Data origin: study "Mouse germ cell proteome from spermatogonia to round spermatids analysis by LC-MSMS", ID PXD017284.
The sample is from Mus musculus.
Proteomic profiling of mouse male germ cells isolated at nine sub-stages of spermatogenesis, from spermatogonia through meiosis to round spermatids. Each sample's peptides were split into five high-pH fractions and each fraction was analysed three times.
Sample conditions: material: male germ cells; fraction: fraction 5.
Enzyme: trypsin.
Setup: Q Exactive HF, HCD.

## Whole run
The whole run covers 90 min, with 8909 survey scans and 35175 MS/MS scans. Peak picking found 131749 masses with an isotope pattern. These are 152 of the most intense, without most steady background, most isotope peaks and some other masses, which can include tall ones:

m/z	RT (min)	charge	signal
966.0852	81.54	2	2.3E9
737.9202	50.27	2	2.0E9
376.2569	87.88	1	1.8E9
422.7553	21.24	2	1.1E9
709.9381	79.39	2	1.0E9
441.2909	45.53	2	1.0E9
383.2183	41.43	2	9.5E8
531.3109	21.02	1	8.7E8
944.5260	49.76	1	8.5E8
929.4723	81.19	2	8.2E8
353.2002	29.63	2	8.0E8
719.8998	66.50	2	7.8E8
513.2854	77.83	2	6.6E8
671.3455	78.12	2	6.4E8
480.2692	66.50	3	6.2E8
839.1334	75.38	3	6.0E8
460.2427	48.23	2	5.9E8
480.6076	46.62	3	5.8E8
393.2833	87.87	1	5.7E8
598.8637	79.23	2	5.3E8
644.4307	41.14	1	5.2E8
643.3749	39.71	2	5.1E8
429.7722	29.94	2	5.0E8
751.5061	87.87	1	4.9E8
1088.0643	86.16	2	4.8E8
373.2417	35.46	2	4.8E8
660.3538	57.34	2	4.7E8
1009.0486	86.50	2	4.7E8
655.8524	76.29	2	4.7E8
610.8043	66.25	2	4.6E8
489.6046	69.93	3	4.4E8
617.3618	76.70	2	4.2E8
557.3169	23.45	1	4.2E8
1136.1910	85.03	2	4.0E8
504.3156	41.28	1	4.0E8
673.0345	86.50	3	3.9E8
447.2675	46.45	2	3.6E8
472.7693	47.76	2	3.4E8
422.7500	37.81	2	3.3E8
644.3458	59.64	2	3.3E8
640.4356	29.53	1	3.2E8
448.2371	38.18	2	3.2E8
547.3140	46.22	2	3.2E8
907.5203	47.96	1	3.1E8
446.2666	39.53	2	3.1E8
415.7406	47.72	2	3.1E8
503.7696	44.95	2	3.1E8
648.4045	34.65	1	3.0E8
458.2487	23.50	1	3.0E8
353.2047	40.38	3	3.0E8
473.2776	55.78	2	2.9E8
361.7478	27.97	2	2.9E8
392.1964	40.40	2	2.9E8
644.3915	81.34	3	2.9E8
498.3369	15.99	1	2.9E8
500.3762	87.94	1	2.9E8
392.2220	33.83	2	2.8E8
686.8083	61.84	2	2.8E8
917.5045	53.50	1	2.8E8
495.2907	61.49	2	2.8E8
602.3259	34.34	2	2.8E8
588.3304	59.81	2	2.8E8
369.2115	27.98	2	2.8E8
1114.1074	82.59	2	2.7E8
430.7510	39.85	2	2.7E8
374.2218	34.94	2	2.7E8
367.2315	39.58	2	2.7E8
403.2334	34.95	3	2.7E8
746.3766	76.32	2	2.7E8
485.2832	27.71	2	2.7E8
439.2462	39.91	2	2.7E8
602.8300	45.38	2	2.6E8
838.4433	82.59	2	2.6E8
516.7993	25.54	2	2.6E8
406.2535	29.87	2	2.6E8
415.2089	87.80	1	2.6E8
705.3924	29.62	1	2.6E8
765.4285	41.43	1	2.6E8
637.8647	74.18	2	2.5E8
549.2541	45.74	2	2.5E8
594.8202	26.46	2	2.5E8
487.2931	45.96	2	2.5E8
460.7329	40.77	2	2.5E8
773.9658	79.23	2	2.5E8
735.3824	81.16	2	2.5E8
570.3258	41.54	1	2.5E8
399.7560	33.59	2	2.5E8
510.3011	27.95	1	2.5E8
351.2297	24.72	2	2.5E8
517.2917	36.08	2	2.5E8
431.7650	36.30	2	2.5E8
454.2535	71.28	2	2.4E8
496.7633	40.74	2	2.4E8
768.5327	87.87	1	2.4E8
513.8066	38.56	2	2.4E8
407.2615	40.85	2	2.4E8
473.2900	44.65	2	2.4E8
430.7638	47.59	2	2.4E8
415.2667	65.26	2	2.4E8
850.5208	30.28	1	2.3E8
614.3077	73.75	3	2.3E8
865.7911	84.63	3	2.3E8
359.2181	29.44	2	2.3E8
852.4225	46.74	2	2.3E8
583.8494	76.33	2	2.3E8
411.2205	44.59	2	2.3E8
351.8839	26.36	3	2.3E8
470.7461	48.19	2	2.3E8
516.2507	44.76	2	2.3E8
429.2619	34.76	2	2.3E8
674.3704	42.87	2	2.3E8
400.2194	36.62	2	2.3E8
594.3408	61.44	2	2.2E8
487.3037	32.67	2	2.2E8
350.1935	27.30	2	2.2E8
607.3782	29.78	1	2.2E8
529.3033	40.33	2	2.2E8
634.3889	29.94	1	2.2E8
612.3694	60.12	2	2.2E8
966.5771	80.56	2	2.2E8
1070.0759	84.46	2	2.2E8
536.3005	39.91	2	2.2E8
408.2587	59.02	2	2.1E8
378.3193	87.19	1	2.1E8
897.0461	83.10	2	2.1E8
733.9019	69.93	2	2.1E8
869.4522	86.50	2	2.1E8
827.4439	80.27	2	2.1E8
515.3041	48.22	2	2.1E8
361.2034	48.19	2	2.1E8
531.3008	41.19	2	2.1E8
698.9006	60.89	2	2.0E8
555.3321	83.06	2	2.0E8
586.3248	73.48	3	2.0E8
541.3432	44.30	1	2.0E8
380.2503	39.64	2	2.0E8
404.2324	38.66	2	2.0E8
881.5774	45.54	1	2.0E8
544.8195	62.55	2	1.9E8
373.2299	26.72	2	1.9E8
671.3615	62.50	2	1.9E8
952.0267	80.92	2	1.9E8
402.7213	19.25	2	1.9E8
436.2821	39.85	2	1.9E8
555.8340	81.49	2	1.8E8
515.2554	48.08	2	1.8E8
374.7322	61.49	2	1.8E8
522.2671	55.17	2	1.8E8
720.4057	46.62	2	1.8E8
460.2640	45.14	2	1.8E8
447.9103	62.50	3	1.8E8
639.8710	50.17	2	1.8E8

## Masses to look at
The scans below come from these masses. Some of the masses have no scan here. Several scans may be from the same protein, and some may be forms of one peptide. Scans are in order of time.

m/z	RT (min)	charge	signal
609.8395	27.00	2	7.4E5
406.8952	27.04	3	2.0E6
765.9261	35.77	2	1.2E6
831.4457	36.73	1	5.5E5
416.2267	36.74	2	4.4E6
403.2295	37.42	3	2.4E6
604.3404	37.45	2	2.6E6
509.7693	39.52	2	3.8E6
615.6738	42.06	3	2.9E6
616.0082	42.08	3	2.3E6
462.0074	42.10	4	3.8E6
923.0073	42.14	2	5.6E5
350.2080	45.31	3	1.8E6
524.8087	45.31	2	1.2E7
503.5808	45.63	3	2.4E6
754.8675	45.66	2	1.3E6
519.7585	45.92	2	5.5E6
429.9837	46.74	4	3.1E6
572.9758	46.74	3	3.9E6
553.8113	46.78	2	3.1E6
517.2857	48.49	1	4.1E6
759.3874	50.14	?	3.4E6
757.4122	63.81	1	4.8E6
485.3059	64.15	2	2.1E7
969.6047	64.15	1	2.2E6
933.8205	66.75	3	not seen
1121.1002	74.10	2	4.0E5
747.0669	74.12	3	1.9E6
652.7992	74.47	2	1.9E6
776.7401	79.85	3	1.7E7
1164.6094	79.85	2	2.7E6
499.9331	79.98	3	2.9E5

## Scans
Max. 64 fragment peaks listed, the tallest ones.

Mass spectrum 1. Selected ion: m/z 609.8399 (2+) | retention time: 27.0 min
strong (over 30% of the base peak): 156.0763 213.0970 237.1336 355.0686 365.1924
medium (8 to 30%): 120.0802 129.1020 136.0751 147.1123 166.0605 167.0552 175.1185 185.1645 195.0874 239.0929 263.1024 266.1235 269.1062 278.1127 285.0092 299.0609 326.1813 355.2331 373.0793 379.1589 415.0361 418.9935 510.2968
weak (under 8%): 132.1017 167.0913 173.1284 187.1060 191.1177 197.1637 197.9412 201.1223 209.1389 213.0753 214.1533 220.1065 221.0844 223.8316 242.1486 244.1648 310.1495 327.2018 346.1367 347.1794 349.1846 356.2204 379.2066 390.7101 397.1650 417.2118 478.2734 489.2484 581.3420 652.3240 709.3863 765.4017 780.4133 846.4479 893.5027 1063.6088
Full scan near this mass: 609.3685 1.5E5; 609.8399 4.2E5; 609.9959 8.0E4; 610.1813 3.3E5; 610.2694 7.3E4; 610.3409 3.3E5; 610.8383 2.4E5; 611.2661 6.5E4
Leading candidate: KLMHQAALLGH
Confidence: very strong, 99%
From: Thioredoxin reductase 3 (Txnrd3, Q99MD6)
Peak assignments:
- 156.0763: y1+
- 195.0874: y2-H2O+
- 213.0970: y2+
- 326.1813: y3+
- 355.2331: int(ALLG)
- 390.7101: b7++
- 397.1650: int(MHQ)
- 489.2484: y9++
- 510.2968: y5+
- 581.3420: y6+
- 709.3863: b6+
- 780.4133: b7+
- 846.4479: y8+
- 893.5027: b8+
- 1063.6088: b10+

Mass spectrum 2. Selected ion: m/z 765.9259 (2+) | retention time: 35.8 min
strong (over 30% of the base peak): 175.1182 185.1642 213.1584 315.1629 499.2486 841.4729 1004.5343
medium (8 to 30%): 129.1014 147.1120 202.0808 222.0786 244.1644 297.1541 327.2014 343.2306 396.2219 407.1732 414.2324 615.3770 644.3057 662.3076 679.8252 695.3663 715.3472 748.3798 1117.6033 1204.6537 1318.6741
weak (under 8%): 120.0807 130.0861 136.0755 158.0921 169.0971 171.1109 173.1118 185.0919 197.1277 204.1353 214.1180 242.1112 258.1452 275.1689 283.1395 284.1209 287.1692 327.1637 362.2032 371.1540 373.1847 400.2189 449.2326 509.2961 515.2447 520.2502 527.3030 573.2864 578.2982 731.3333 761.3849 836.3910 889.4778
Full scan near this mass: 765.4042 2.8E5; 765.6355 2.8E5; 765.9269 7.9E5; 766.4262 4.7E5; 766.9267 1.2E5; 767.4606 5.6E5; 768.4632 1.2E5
Leading candidate: LVNSLYPEGSKPVK
Confidence: very strong, 99%
From: Transgelin (Tagln, P37804)
Peak assignments:
- 129.1014: y1-H2O+
- 130.0861: y1-NH3+
- 136.0755: immonium Y
- 147.1120: y1+
- 185.1642: a2+
- 197.1277: int(PV)
- 202.0808: int(NS)
- 213.1584: b2+
- 214.1180: int(VN)
- 284.1209: int(PEG)
- 297.1541: int(NSL-H2O)
- 315.1629: int(NSL)
- 327.2014: b3+
- 343.2306: y3+
- 371.1540: int(PEGS)
- 396.2219: b4-H2O+
- 414.2324: b4+
- 499.2486: int(PEGSK)
- 615.3770: y6+
- 841.4729: y8+
- 1004.5343: y9+
- 1117.6033: y10+
- 1204.6537: y11+
- 1318.6741: y12+

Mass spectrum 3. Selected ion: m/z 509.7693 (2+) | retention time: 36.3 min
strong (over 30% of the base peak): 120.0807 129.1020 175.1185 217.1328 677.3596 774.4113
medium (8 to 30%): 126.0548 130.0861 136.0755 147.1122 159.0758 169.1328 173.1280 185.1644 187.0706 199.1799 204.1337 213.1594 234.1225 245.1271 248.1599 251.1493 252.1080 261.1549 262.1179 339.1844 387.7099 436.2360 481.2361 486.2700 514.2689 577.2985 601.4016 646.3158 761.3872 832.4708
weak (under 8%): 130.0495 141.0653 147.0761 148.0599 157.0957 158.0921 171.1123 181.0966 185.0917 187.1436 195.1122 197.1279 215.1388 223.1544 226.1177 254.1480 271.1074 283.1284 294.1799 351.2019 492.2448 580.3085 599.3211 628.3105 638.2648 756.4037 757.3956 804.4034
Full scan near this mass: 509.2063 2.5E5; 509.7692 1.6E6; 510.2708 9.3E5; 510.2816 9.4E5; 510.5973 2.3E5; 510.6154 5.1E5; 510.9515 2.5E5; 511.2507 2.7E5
Leading candidate: FPPPVGYNK
Confidence: very strong, 99%
From: Fragile X messenger ribonucleoprotein 1 (Fmr1, P35922)
Peak assignments:
- 120.0807: immonium F
- 129.1020: y1-H2O+
- 130.0861: y1-NH3+
- 136.0755: immonium Y
- 147.1122: y1+
- 157.0957: int(VG)
- 169.1328: int(PV-CO)
- 195.1122: int(PP)
- 197.1279: int(PV)
- 217.1328: a2+
- 245.1271: b2+
- 254.1480: int(PVG)
- 261.1549: y2+
- 294.1799: int(PPV)
- 339.1844: y6++
- 351.2019: int(PPVG)
- 387.7099: y7++
- 436.2360: y8++
- 481.2361: y4+
- 580.3085: y5+
- 628.3105: int(PPVGYN)
- 677.3596: y6+
- 774.4113: y7+

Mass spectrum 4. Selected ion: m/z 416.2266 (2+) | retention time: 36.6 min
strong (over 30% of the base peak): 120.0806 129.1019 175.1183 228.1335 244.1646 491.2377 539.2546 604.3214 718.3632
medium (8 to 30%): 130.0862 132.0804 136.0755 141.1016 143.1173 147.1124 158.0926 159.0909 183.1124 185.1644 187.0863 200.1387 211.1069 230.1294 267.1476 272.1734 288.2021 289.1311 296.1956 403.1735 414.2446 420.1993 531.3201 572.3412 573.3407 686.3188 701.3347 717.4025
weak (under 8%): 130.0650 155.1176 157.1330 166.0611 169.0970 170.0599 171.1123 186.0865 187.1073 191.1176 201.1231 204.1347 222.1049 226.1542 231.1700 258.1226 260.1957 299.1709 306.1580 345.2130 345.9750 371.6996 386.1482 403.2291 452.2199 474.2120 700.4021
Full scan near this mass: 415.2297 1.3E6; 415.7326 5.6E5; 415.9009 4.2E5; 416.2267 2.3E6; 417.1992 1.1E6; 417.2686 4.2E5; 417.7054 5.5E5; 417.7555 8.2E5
Leading candidate: INIANMR
Confidence: very strong, 99%
From: Adaptin ear-binding coat-associated protein 2 (Necap2, Q9D1J1)
Peak assignments:
- 158.0926: y1-NH3+
- 175.1183: y1+
- 200.1387: a2+
- 211.1069: b2-NH3+
- 228.1335: b2+
- 289.1311: y2-NH3+
- 299.1709: int(NIA)
- 306.1580: y2+
- 403.1735: y3-NH3+
- 420.1993: y3+
- 474.2120: y4-NH3+
- 491.2377: y4+
- 604.3214: y5+
- 701.3347: y6-NH3+
- 718.3632: y6+

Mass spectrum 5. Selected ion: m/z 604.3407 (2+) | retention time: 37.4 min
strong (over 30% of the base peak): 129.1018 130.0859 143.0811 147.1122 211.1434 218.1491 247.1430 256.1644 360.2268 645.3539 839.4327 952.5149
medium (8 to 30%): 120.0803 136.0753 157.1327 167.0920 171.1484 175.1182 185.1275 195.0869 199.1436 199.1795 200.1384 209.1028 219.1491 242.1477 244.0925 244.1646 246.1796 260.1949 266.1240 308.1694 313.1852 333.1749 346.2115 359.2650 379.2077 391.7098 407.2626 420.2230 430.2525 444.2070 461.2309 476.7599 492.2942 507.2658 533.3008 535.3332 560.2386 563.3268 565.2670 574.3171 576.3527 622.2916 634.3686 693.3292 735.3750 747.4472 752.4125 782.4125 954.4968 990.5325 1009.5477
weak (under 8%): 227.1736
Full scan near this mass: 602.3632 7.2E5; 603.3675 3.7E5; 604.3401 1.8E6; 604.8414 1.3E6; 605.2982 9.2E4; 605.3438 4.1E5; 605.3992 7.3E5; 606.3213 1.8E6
Leading candidate: AALLGHALQDAK
Confidence: very strong, 99%
From: Thioredoxin reductase 3 (Txnrd3, Q99MD6)
Peak assignments:
- 129.1018: y1-H2O+
- 130.0859: y1-NH3+
- 143.0811: b2+
- 147.1122: y1+
- 157.1327: int(AL-CO)
- 167.0920: int(GH-CO)
- 185.1275: int(AL)
- 195.0869: int(GH)
- 199.1795: int(LL-CO)
- 200.1384: y2-H2O+
- 209.1028: int(HA)
- 218.1491: y2+
- 227.1736: int(LL)
- 242.1477: int(LQ)
- 244.0925: int(QD)
- 256.1644: b3+
- 266.1240: int(GHA)
- 308.1694: int(LGH)
- 313.1852: int(ALQ)
- 333.1749: y3+
- 379.2077: int(LGHA)
- 391.7098: y7++
- 420.2230: y8++
- 444.2070: y4-NH3+
- 461.2309: y4+
- 476.7599: y9++
- 533.3008: y10++
- 535.3332: a6+
- 563.3268: b6+
- 574.3171: y5+
- 634.3686: b7+
- 645.3539: y6+
- 747.4472: b8+
- 782.4125: y7+
- 839.4327: y8+
- 952.5149: y9+
- 990.5325: b10+

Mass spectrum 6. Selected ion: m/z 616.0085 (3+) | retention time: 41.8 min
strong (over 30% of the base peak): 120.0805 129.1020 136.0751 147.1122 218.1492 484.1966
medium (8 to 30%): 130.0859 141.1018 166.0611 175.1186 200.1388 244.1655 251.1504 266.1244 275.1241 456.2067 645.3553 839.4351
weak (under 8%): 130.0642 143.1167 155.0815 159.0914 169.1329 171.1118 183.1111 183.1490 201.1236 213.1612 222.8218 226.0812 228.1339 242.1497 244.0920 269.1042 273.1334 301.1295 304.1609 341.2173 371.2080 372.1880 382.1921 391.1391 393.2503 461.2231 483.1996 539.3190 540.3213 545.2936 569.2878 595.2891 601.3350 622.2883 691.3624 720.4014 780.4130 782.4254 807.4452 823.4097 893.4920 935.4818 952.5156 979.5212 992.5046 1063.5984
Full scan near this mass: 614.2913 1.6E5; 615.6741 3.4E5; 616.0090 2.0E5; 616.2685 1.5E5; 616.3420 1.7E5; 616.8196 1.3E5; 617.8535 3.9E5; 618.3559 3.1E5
Leading candidate: KLMHQAALLGHALQDAK selected as M+1
Confidence: strong, 90%
From: Thioredoxin reductase 3 (Txnrd3, Q99MD6)
Peak assignments:
- 129.1020: y1-H2O+
- 130.0859: y1-NH3+
- 147.1122: y1+
- 200.1388: y2-H2O+
- 201.1236: y2-NH3+
- 218.1492: y2+
- 266.1244: int(GHA)
- 382.1921: int(LMH)
- 645.3553: y6+
- 691.3624: b6-H2O+
- 780.4130: b7+
- 839.4351: y8+
- 893.4920: b8+
- 935.4818: y9-NH3+
- 952.5156: y9+
- 1063.5984: b10+

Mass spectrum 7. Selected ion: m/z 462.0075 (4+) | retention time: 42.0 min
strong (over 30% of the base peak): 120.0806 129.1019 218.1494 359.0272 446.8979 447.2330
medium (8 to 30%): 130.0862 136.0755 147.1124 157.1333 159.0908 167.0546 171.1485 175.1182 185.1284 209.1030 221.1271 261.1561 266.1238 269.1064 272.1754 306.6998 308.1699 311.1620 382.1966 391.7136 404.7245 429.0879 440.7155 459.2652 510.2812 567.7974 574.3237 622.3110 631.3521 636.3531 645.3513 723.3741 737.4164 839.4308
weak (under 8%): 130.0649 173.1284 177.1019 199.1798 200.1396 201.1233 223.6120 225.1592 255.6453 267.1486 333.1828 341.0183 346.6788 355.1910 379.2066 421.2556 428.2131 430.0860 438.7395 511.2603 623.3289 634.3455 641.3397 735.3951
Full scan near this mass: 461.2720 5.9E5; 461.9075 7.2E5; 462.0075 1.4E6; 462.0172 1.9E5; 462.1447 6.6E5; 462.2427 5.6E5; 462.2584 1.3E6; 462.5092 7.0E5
Relative to scan 5, the neutral mass is about 637.33 Da heavier. Shared peaks include that scan's y1+, y2+, y3+, y5+, y6+, y7++ and y8+.
Leading candidate: KLMHQAALLGHALQDAK
Confidence: very strong, 99%
From: Thioredoxin reductase 3 (Txnrd3, Q99MD6)
Peak assignments:
- 129.1019: y1-H2O+
- 130.0862: y1-NH3+
- 147.1124: y1+
- 200.1396: y2-H2O+
- 201.1233: y2-NH3+
- 218.1494: y2+
- 225.1592: b2-NH3+
- 255.6453: b4++
- 266.1238: int(GHA)
- 308.1699: int(LGH)
- 311.1620: b5-NH3++
- 333.1828: y3+
- 346.6788: b6-NH3++
- 355.1910: b6++
- 379.2066: int(LGHA)
- 382.1966: b7-NH3++
- 391.7136: y7++
- 421.2556: int(LLGH)
- 428.2131: int(ALQD)
- 438.7395: b8-NH3++
- 510.2812: b4+
- 574.3237: y5+
- 636.3531: b12++
- 645.3513: y6+
- 839.4308: y8+

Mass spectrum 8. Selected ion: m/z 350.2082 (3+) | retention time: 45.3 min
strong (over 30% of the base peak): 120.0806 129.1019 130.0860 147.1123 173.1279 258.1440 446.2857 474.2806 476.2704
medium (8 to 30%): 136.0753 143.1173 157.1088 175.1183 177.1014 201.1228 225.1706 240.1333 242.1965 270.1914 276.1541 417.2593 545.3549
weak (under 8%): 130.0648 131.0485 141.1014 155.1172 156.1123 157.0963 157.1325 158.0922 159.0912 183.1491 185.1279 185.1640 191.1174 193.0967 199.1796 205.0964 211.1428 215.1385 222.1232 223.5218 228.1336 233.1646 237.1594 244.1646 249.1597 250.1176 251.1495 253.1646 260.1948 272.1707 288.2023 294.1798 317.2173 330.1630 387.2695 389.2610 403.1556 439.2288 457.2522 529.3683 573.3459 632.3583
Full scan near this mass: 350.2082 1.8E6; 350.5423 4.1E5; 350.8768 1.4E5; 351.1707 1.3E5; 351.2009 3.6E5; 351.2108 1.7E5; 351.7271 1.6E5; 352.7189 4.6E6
Leading candidate: RLFGVSLEK
Confidence: very strong, 99%
From: Thioredoxin reductase 3 (Txnrd3, Q99MD6)
Peak assignments:
- 120.0806: immonium F
- 129.1019: y1-H2O+
- 130.0860: y1-NH3+
- 147.1123: y1+
- 157.0963: int(GV)
- 173.1279: int(SL-CO)
- 177.1014: int(FG-CO)
- 201.1228: int(SL)
- 205.0964: int(FG)
- 242.1965: a2+
- 253.1646: b2-NH3+
- 258.1440: y2-H2O+
- 270.1914: b2+
- 276.1541: y2+
- 330.1630: int(SLE)
- 389.2610: a3+
- 417.2593: b3+
- 446.2857: a4+
- 457.2522: b4-NH3+
- 474.2806: b4+
- 476.2704: y4+
- 545.3549: a5+
- 573.3459: b5+
- 632.3583: y6+

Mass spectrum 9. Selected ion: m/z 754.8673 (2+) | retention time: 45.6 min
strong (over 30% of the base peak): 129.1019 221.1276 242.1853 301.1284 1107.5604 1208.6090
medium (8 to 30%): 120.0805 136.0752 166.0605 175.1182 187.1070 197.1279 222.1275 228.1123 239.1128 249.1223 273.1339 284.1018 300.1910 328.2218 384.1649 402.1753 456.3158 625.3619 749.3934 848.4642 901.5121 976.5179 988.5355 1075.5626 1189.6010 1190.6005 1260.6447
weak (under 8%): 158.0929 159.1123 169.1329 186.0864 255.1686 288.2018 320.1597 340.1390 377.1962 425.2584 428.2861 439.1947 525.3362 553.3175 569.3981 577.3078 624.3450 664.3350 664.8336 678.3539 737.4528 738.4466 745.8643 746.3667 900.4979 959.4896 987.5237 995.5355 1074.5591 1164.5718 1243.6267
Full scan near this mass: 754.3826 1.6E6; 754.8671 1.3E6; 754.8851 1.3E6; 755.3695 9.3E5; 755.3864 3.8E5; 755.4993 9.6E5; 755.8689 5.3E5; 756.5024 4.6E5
Leading candidate: YHTMQVATSIMAR
Confidence: very strong, 99%
From: Nucleolar complex protein 4 homolog (Noc4l, Q8BHY2)
Peak assignments:
- 136.0752: immonium Y
- 158.0929: y1-NH3+
- 175.1182: y1+
- 239.1128: int(HT)
- 273.1339: a2+
- 301.1284: b2+
- 377.1962: y3+
- 384.1649: b3-H2O+
- 402.1753: b3+
- 577.3078: y5+
- 664.3350: y12-H2O++
- 664.8336: y12-H2O++ M+1
- 678.3539: y6+
- 745.8643: precursor-H2O++
- 746.3667: precursor-H2O++ M+1
- 749.3934: y7+
- 848.4642: y8+
- 959.4896: y9-NH3+
- 976.5179: y9+
- 1107.5604: y10+
- 1190.6005: y11-H2O+
- 1208.6090: y11+

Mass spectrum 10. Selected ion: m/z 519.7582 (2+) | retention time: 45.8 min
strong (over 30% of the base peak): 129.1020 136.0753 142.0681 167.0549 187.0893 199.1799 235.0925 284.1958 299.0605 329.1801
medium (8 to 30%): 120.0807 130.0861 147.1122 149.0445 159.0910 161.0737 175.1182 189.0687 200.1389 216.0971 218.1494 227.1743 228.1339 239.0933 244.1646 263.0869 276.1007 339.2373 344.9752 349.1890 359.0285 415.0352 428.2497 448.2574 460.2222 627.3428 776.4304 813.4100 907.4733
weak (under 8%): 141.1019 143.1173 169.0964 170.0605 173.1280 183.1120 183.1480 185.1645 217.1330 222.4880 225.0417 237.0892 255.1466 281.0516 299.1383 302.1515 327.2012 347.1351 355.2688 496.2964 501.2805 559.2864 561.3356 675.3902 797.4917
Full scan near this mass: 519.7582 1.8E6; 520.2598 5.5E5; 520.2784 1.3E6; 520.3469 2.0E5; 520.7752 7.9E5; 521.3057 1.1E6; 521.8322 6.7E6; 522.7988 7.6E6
Leading candidate: MMTNLVMAK
Confidence: very strong, 99%
From: Spastin (Spast, Q9QYY8)
Peak assignments:
- 129.1020: y1-H2O+
- 130.0861: y1-NH3+
- 147.1122: y1+
- 200.1389: y2-H2O+
- 218.1494: y2+
- 235.0925: a2+
- 263.0869: b2+
- 349.1890: y3+
- 448.2574: y4+
- 561.3356: y5+
- 776.4304: y7+
- 907.4733: y8+

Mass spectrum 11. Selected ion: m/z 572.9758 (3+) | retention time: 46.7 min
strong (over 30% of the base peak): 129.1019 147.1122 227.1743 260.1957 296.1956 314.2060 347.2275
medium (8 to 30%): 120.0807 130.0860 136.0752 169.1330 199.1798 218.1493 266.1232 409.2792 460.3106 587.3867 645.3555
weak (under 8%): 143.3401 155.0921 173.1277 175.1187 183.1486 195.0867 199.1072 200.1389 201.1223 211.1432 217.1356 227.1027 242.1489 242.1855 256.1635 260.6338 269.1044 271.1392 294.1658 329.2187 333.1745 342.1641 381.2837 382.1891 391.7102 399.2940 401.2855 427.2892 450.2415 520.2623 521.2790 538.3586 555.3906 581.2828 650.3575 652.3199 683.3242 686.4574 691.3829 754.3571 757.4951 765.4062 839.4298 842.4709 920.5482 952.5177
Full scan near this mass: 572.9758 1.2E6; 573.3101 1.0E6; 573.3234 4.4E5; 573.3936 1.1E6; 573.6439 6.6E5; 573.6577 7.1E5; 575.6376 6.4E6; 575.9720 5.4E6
Relative to scan 7, this peptide measures about 128.10 Da lighter. Shared peaks include scan 7's y1+, y2+, y3+, y6+, y7++ and y8+. Moved by the same mass: scan 7's b4+ to 382.1891 (b3+ here).
Leading candidate: LMHQAALLGHALQDAK
Confidence: very strong, 99%
From: Thioredoxin reductase 3 (Txnrd3, Q99MD6)
Peak assignments:
- 129.1019: y1-H2O+
- 130.0860: y1-NH3+
- 147.1122: y1+
- 200.1389: y2-H2O+
- 201.1223: y2-NH3+
- 217.1356: a2+
- 218.1493: y2+
- 333.1745: y3+
- 382.1891: b3+
- 391.7102: y7++
- 581.2828: b5+
- 645.3555: y6+
- 652.3199: b6+
- 765.4062: b7+
- 839.4298: y8+
- 952.5177: y9+

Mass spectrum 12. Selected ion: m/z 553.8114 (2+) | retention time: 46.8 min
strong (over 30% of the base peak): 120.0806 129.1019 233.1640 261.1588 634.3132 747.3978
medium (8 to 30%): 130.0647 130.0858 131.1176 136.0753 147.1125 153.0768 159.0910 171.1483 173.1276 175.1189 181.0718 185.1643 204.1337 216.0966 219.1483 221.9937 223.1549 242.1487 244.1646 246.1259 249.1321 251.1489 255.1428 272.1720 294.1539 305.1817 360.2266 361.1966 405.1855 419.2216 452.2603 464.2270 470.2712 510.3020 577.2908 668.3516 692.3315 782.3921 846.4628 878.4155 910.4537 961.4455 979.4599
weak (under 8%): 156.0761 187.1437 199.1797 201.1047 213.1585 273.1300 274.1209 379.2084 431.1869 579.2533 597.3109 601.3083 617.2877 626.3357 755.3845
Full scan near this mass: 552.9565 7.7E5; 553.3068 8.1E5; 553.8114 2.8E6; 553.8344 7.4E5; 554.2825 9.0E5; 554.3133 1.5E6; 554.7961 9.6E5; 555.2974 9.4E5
Leading candidate: LFVIGGTNTGK
Confidence: very strong, 99%
From: WD repeat-containing protein 89 (Wdr89, Q9D0R9)
Peak assignments:
- 120.0806: immonium F
- 129.1019: y1-H2O+
- 130.0858: y1-NH3+
- 147.1125: y1+
- 185.1643: int(VI-CO)
- 204.1337: y2+
- 213.1585: int(VI)
- 216.0966: int(TN)
- 233.1640: a2+
- 261.1588: b2+
- 305.1817: y3+
- 360.2266: b3+
- 419.2216: y4+
- 577.2908: y6+
- 617.2877: y7-NH3+
- 634.3132: y7+
- 747.3978: y8+
- 846.4628: y9+

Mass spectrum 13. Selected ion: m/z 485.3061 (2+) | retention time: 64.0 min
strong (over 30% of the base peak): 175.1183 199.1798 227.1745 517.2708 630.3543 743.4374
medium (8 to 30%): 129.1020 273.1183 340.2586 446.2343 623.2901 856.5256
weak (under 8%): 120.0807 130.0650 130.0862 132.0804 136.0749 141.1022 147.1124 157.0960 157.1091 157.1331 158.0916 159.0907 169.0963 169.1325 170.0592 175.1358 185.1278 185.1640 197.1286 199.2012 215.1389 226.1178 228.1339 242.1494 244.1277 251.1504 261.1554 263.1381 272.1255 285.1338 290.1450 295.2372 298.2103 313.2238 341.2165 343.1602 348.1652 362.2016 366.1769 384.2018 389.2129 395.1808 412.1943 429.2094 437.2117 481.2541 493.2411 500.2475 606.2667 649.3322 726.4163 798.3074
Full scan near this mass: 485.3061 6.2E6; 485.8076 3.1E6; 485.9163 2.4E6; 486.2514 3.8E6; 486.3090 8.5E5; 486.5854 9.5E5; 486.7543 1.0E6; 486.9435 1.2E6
Leading candidate: LLLLAGVDR
Confidence: very strong, 99%
From: Protein phosphatase methylesterase 1 (Ppme1, Q8BVQ5)
Peak assignments:
- 129.1020: int(GV-CO)
- 157.0960: int(GV)
- 157.1091: y1-H2O+
- 157.1331: int(LA-CO)
- 158.0916: y1-NH3+
- 175.1183: y1+
- 185.1278: int(LA)
- 199.1798: a2+
- 227.1745: b2+
- 228.1339: int(AGV)
- 242.1494: int(LAG)
- 272.1255: int(GVD)
- 273.1183: y2-NH3+
- 290.1450: y2+
- 298.2103: int(LLA)
- 340.2586: b3+
- 341.2165: int(LAGV)
- 343.1602: int(AGVD)
- 389.2129: y3+
- 429.2094: y4-NH3+
- 446.2343: y4+
- 500.2475: y5-NH3+
- 517.2708: y5+
- 630.3543: y6+
- 726.4163: y7-NH3+
- 743.4374: y7+
- 856.5256: y8+

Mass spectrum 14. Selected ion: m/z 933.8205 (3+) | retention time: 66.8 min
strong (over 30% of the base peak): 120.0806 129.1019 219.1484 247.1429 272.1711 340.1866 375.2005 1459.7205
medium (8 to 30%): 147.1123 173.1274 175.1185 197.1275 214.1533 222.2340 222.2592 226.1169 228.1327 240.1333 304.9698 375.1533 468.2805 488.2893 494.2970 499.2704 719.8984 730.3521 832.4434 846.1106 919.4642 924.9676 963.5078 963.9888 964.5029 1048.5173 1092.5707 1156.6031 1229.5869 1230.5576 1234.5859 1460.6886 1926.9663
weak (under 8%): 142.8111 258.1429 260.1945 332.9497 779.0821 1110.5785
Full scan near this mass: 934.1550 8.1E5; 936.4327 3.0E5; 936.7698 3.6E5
Leading candidate: FVQLEGAKPLEKPQWESHYLFPR
Confidence: very strong, 99%
From: Nucleolar complex protein 4 homolog (Noc4l, Q8BHY2)
Peak assignments:
- 120.0806: immonium F
- 175.1185: y1+
- 219.1484: a2+
- 226.1169: int(PQ)
- 228.1327: int(VQ)
- 240.1333: int(EK-H2O)
- 247.1429: b2+
- 258.1429: int(EK)
- 272.1711: y2+
- 340.1866: int(PLE)
- 375.2005: b3+
- 468.2805: int(KPLE)
- 488.2893: b4+
- 730.3521: y11++
- 832.4434: y6+
- 919.4642: y7+
- 963.9888: y15++
- 1048.5173: y8+
- 1156.6031: y19++
- 1234.5859: y9+
- 1459.7205: y11+
- 1926.9663: y15+

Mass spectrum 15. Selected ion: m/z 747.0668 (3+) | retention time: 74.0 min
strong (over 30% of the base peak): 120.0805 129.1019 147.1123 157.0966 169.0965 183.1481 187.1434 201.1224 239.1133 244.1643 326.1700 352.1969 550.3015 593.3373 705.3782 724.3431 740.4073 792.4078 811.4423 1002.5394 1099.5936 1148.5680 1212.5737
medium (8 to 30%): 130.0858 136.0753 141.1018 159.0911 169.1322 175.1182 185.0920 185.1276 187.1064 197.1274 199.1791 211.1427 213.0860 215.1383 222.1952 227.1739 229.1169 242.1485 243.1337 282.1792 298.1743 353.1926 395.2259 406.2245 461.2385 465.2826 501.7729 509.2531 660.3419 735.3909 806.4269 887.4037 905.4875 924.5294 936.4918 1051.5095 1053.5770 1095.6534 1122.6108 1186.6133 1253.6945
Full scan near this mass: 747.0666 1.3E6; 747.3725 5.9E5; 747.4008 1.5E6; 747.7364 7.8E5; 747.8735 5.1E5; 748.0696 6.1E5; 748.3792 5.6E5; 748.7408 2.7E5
Leading candidate: THLLQFALESPPISPVSSTSK
Confidence: very strong, 99%
From: E3 ubiquitin-protein ligase RAD18 (Rad18, Q9QXK2)
Peak assignments:
- 120.0805: immonium F
- 129.1019: y1-H2O+
- 130.0858: y1-NH3+
- 147.1123: y1+
- 157.0966: int(SP-CO)
- 169.0965: int(VS-H2O)
- 169.1322: int(PV-CO)
- 183.1481: int(PI-CO)
- 185.0920: int(SP)
- 185.1276: int(AL)
- 187.1064: int(VS)
- 197.1274: int(PV)
- 199.1791: int(LL-CO)
- 201.1224: int(IS)
- 211.1427: int(PI)
- 215.1383: int(LE-CO)
- 227.1739: int(LL)
- 239.1133: b2+
- 242.1485: int(LQ)
- 243.1337: int(LE)
- 298.1743: int(PIS)
- 352.1969: b3+
- 353.1926: y7++
- 395.2259: int(SPPI)
- 406.2245: b7++
- 461.2385: int(FALE)
- 465.2826: b4+
- 501.7729: y10++
- 509.2531: y5+
- 550.3015: y11++
- 593.3373: b5+
- 705.3782: y7+
- 740.4073: b6+
- 792.4078: y8+
- 811.4423: b7+
- 905.4875: y9+
- 924.5294: b8+
- 1002.5394: y10+
- 1053.5770: b9+
- 1099.5936: y11+
- 1186.6133: y12+

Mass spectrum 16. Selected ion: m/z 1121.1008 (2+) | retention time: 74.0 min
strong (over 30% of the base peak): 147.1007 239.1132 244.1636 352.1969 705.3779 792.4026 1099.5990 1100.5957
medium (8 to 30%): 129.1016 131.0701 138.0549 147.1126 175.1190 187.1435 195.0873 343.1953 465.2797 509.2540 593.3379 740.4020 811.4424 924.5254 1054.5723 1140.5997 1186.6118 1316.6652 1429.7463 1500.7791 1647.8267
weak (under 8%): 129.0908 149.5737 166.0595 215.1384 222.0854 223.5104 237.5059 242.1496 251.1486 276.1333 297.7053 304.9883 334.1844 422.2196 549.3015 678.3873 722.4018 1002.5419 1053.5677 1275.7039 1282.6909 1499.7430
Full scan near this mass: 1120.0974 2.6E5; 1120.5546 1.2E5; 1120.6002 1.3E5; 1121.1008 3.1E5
Leading candidate: THLLQFALESPPISPVSSTSK selected as M+2
Confidence: very strong, 99%
From: E3 ubiquitin-protein ligase RAD18 (Rad18, Q9QXK2)
Peak assignments:
- 129.1016: y1-H2O+
- 147.1126: y1+
- 239.1132: b2+
- 242.1496: int(LQ)
- 251.1486: int(HL)
- 276.1333: int(QF)
- 334.1844: b3-H2O+
- 352.1969: b3+
- 422.2196: y4+
- 465.2797: b4+
- 509.2540: y5+
- 593.3379: b5+
- 705.3779: y7+
- 722.4018: b6-H2O+
- 740.4020: b6+
- 792.4026: y8+
- 811.4424: b7+
- 924.5254: b8+
- 1002.5419: y10+
- 1053.5677: b9+
- 1054.5723: b9+ M+1
- 1099.5990: y11+
- 1100.5957: y11+ M+1
- 1140.5997: b10+

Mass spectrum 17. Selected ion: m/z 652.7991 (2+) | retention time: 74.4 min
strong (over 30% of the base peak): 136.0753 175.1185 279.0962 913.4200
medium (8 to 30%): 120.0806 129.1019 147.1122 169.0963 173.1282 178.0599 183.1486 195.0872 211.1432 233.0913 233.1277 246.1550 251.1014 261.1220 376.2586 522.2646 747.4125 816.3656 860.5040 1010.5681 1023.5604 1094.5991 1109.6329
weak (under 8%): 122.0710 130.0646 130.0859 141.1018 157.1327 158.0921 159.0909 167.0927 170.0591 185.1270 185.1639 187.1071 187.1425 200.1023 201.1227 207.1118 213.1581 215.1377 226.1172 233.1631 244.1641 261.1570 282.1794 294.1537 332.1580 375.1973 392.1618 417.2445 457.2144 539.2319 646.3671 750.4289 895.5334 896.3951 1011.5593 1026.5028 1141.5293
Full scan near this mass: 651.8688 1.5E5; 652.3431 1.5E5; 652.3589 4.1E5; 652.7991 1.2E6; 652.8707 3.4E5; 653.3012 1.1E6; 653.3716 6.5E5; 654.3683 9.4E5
Leading candidate: YDIPYMFEAR
Confidence: very strong, 99%
From: Staphylococcal nuclease domain-containing protein 1 (Snd1, Q78PY7)
Peak assignments:
- 120.0806: immonium F
- 136.0753: immonium Y
- 158.0921: y1-NH3+
- 175.1185: y1+
- 183.1486: int(IP-CO)
- 211.1432: int(IP)
- 233.1277: int(PY-CO)
- 246.1550: y2+
- 251.1014: a2+
- 261.1220: int(PY)
- 279.0962: b2+
- 375.1973: y3+
- 392.1618: int(PYM)
- 457.2144: y7++
- 522.2646: y4+
- 539.2319: int(PYMF)
- 816.3656: y6+
- 896.3951: y7-NH3+
- 913.4200: y7+
- 1026.5028: y8+
- 1141.5293: y9+

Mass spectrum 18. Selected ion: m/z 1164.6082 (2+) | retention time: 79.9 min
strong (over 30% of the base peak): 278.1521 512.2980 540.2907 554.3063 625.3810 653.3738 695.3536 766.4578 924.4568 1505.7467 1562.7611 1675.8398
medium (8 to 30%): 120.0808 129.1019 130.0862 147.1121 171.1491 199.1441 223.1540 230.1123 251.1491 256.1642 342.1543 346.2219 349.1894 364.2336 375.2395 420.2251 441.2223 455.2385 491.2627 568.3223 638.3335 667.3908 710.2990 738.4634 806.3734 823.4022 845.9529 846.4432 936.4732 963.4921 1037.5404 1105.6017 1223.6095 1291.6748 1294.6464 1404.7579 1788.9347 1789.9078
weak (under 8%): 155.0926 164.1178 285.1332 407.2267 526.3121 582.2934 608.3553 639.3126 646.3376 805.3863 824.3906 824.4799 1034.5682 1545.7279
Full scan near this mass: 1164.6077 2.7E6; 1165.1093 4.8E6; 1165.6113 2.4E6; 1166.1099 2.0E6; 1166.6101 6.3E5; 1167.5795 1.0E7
Leading candidate: VVGFHLLGPNAGEITQGFAAAMK
Confidence: very strong, 99%
From: Thioredoxin reductase 3 (Txnrd3, Q99MD6)
Peak assignments:
- 120.0808: immonium F
- 129.1019: y1-H2O+
- 130.0862: y1-NH3+
- 147.1121: y1+
- 171.1491: a2+
- 199.1441: b2+
- 223.1540: int(HL-CO)
- 230.1123: int(TQ)
- 251.1491: int(HL)
- 256.1642: b3+
- 278.1521: y2+
- 285.1332: int(FH)
- 342.1543: int(GFH)
- 349.1894: y3+
- 364.2336: int(HLL)
- 420.2251: y4+
- 441.2223: int(VGFH)
- 455.2385: int(GFHL)
- 491.2627: y5+
- 512.2980: a5+
- 540.2907: b5+
- 625.3810: a6+
- 638.3335: y6+
- 639.3126: y13-NH3++
- 646.3376: b13++
- 653.3738: b6+
- 695.3536: y7+
- 738.4634: a7+
- 766.4578: b7+
- 806.3734: y8-NH3+
- 823.4022: y8+
- 845.9529: b17++
- 924.4568: y9+
- 963.4921: y19++
- 1034.5682: b10+
- 1037.5404: y10+
- 1105.6017: b11+
- 1223.6095: y12+
- 1291.6748: b13+
- 1294.6464: y13+
- 1404.7579: b14+
- 1505.7467: y15+
- 1545.7279: y16-NH3+
- 1562.7611: y16+
- 1675.8398: y17+
- 1788.9347: y18+

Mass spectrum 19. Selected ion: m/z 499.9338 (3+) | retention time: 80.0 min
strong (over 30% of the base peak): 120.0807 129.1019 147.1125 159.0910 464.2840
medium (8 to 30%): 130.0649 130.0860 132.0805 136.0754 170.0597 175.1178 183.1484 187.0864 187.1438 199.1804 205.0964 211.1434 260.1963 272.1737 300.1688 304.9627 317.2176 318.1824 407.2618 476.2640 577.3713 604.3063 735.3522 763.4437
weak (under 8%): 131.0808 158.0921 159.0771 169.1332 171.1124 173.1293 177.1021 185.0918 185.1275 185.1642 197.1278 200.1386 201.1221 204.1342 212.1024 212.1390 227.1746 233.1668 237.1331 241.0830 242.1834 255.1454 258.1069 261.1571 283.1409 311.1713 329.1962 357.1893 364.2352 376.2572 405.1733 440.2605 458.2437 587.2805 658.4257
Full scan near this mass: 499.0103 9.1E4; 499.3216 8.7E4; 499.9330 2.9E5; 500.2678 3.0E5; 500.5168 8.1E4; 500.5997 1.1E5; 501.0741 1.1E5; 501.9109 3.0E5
Leading candidate: KAFQEMWLGFLK
Confidence: very strong, 99%
From: Nucleolar complex protein 4 homolog (Noc4l, Q8BHY2)
Peak assignments:
- 120.0807: immonium F
- 129.1019: y1-H2O+
- 130.0860: y1-NH3+
- 147.1125: y1+
- 159.0910: immonium W
- 171.1124: int(LG)
- 177.1021: int(GF-CO)
- 200.1386: b2+
- 204.1342: y3++
- 205.0964: int(GF)
- 242.1834: y2-H2O+
- 258.1069: int(QE)
- 260.1963: y2+
- 261.1571: int(FL)
- 272.1737: int(WL-CO)
- 300.1688: int(WL)
- 318.1824: int(LGF)
- 329.1962: b3-H2O+
- 357.1893: int(WLG)
- 405.1733: int(FQE)
- 407.2618: y3+
- 458.2437: b4-NH3+
- 464.2840: y4+
- 577.3713: y5+
- 587.2805: b5-NH3+
- 604.3063: b5+
- 735.3522: b6+
- 763.4437: y6+

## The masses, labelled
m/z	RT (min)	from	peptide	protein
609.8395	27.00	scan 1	KLMHQAALLGH	Txnrd3
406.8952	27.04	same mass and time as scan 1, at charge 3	KLMHQAALLGH	Txnrd3
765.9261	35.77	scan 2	LVNSLYPEGSKPVK	Tagln
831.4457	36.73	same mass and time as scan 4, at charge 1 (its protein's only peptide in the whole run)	INIANMR	Necap2 (rests on one peptide)
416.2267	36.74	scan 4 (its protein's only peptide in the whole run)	INIANMR	Necap2 (rests on one peptide)
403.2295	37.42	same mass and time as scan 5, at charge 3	AALLGHALQDAK	Txnrd3
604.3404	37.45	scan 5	AALLGHALQDAK	Txnrd3
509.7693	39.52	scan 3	FPPPVGYNK	Fmr1
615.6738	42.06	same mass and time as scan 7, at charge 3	KLMHQAALLGHALQDAK	Txnrd3
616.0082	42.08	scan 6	KLMHQAALLGHALQDAK selected as M+1	Txnrd3
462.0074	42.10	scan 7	KLMHQAALLGHALQDAK	Txnrd3
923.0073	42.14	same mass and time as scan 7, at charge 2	KLMHQAALLGHALQDAK	Txnrd3
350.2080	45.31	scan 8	RLFGVSLEK	Txnrd3
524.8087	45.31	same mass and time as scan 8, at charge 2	RLFGVSLEK	Txnrd3
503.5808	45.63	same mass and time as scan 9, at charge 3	YHTMQVATSIMAR	Noc4l
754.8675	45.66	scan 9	YHTMQVATSIMAR	Noc4l
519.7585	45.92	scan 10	MMTNLVMAK	Spast
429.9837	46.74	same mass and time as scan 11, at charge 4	LMHQAALLGHALQDAK	Txnrd3
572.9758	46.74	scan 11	LMHQAALLGHALQDAK	Txnrd3
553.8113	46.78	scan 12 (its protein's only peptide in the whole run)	LFVIGGTNTGK	Wdr89 (rests on one peptide)
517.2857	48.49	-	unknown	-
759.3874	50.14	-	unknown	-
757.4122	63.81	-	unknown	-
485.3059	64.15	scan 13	LLLLAGVDR	Ppme1
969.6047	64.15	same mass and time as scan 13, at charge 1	LLLLAGVDR	Ppme1
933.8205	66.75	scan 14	FVQLEGAKPLEKPQWESHYLFPR	Noc4l
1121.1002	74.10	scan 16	THLLQFALESPPISPVSSTSK selected as M+2	Rad18
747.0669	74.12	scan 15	THLLQFALESPPISPVSSTSK	Rad18
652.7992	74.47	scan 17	YDIPYMFEAR	Snd1
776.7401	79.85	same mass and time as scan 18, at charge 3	VVGFHLLGPNAGEITQGFAAAMK	Txnrd3
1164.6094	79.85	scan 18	VVGFHLLGPNAGEITQGFAAAMK	Txnrd3
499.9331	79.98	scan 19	KAFQEMWLGFLK	Noc4l

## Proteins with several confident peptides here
- Scans 1, 5, 6, 7, 8, 11 and 18: 6 peptides of Thioredoxin reductase 3 (Txnrd3, Q99MD6). These scans cover residues 221-237, 509-517 and 588-610 of its 652 residues.
- Scans 9, 14 and 19: 3 peptides of Nucleolar complex protein 4 homolog (Noc4l, Q8BHY2). These scans cover residues 125-147, 182-194 and 250-261 of its 516 residues.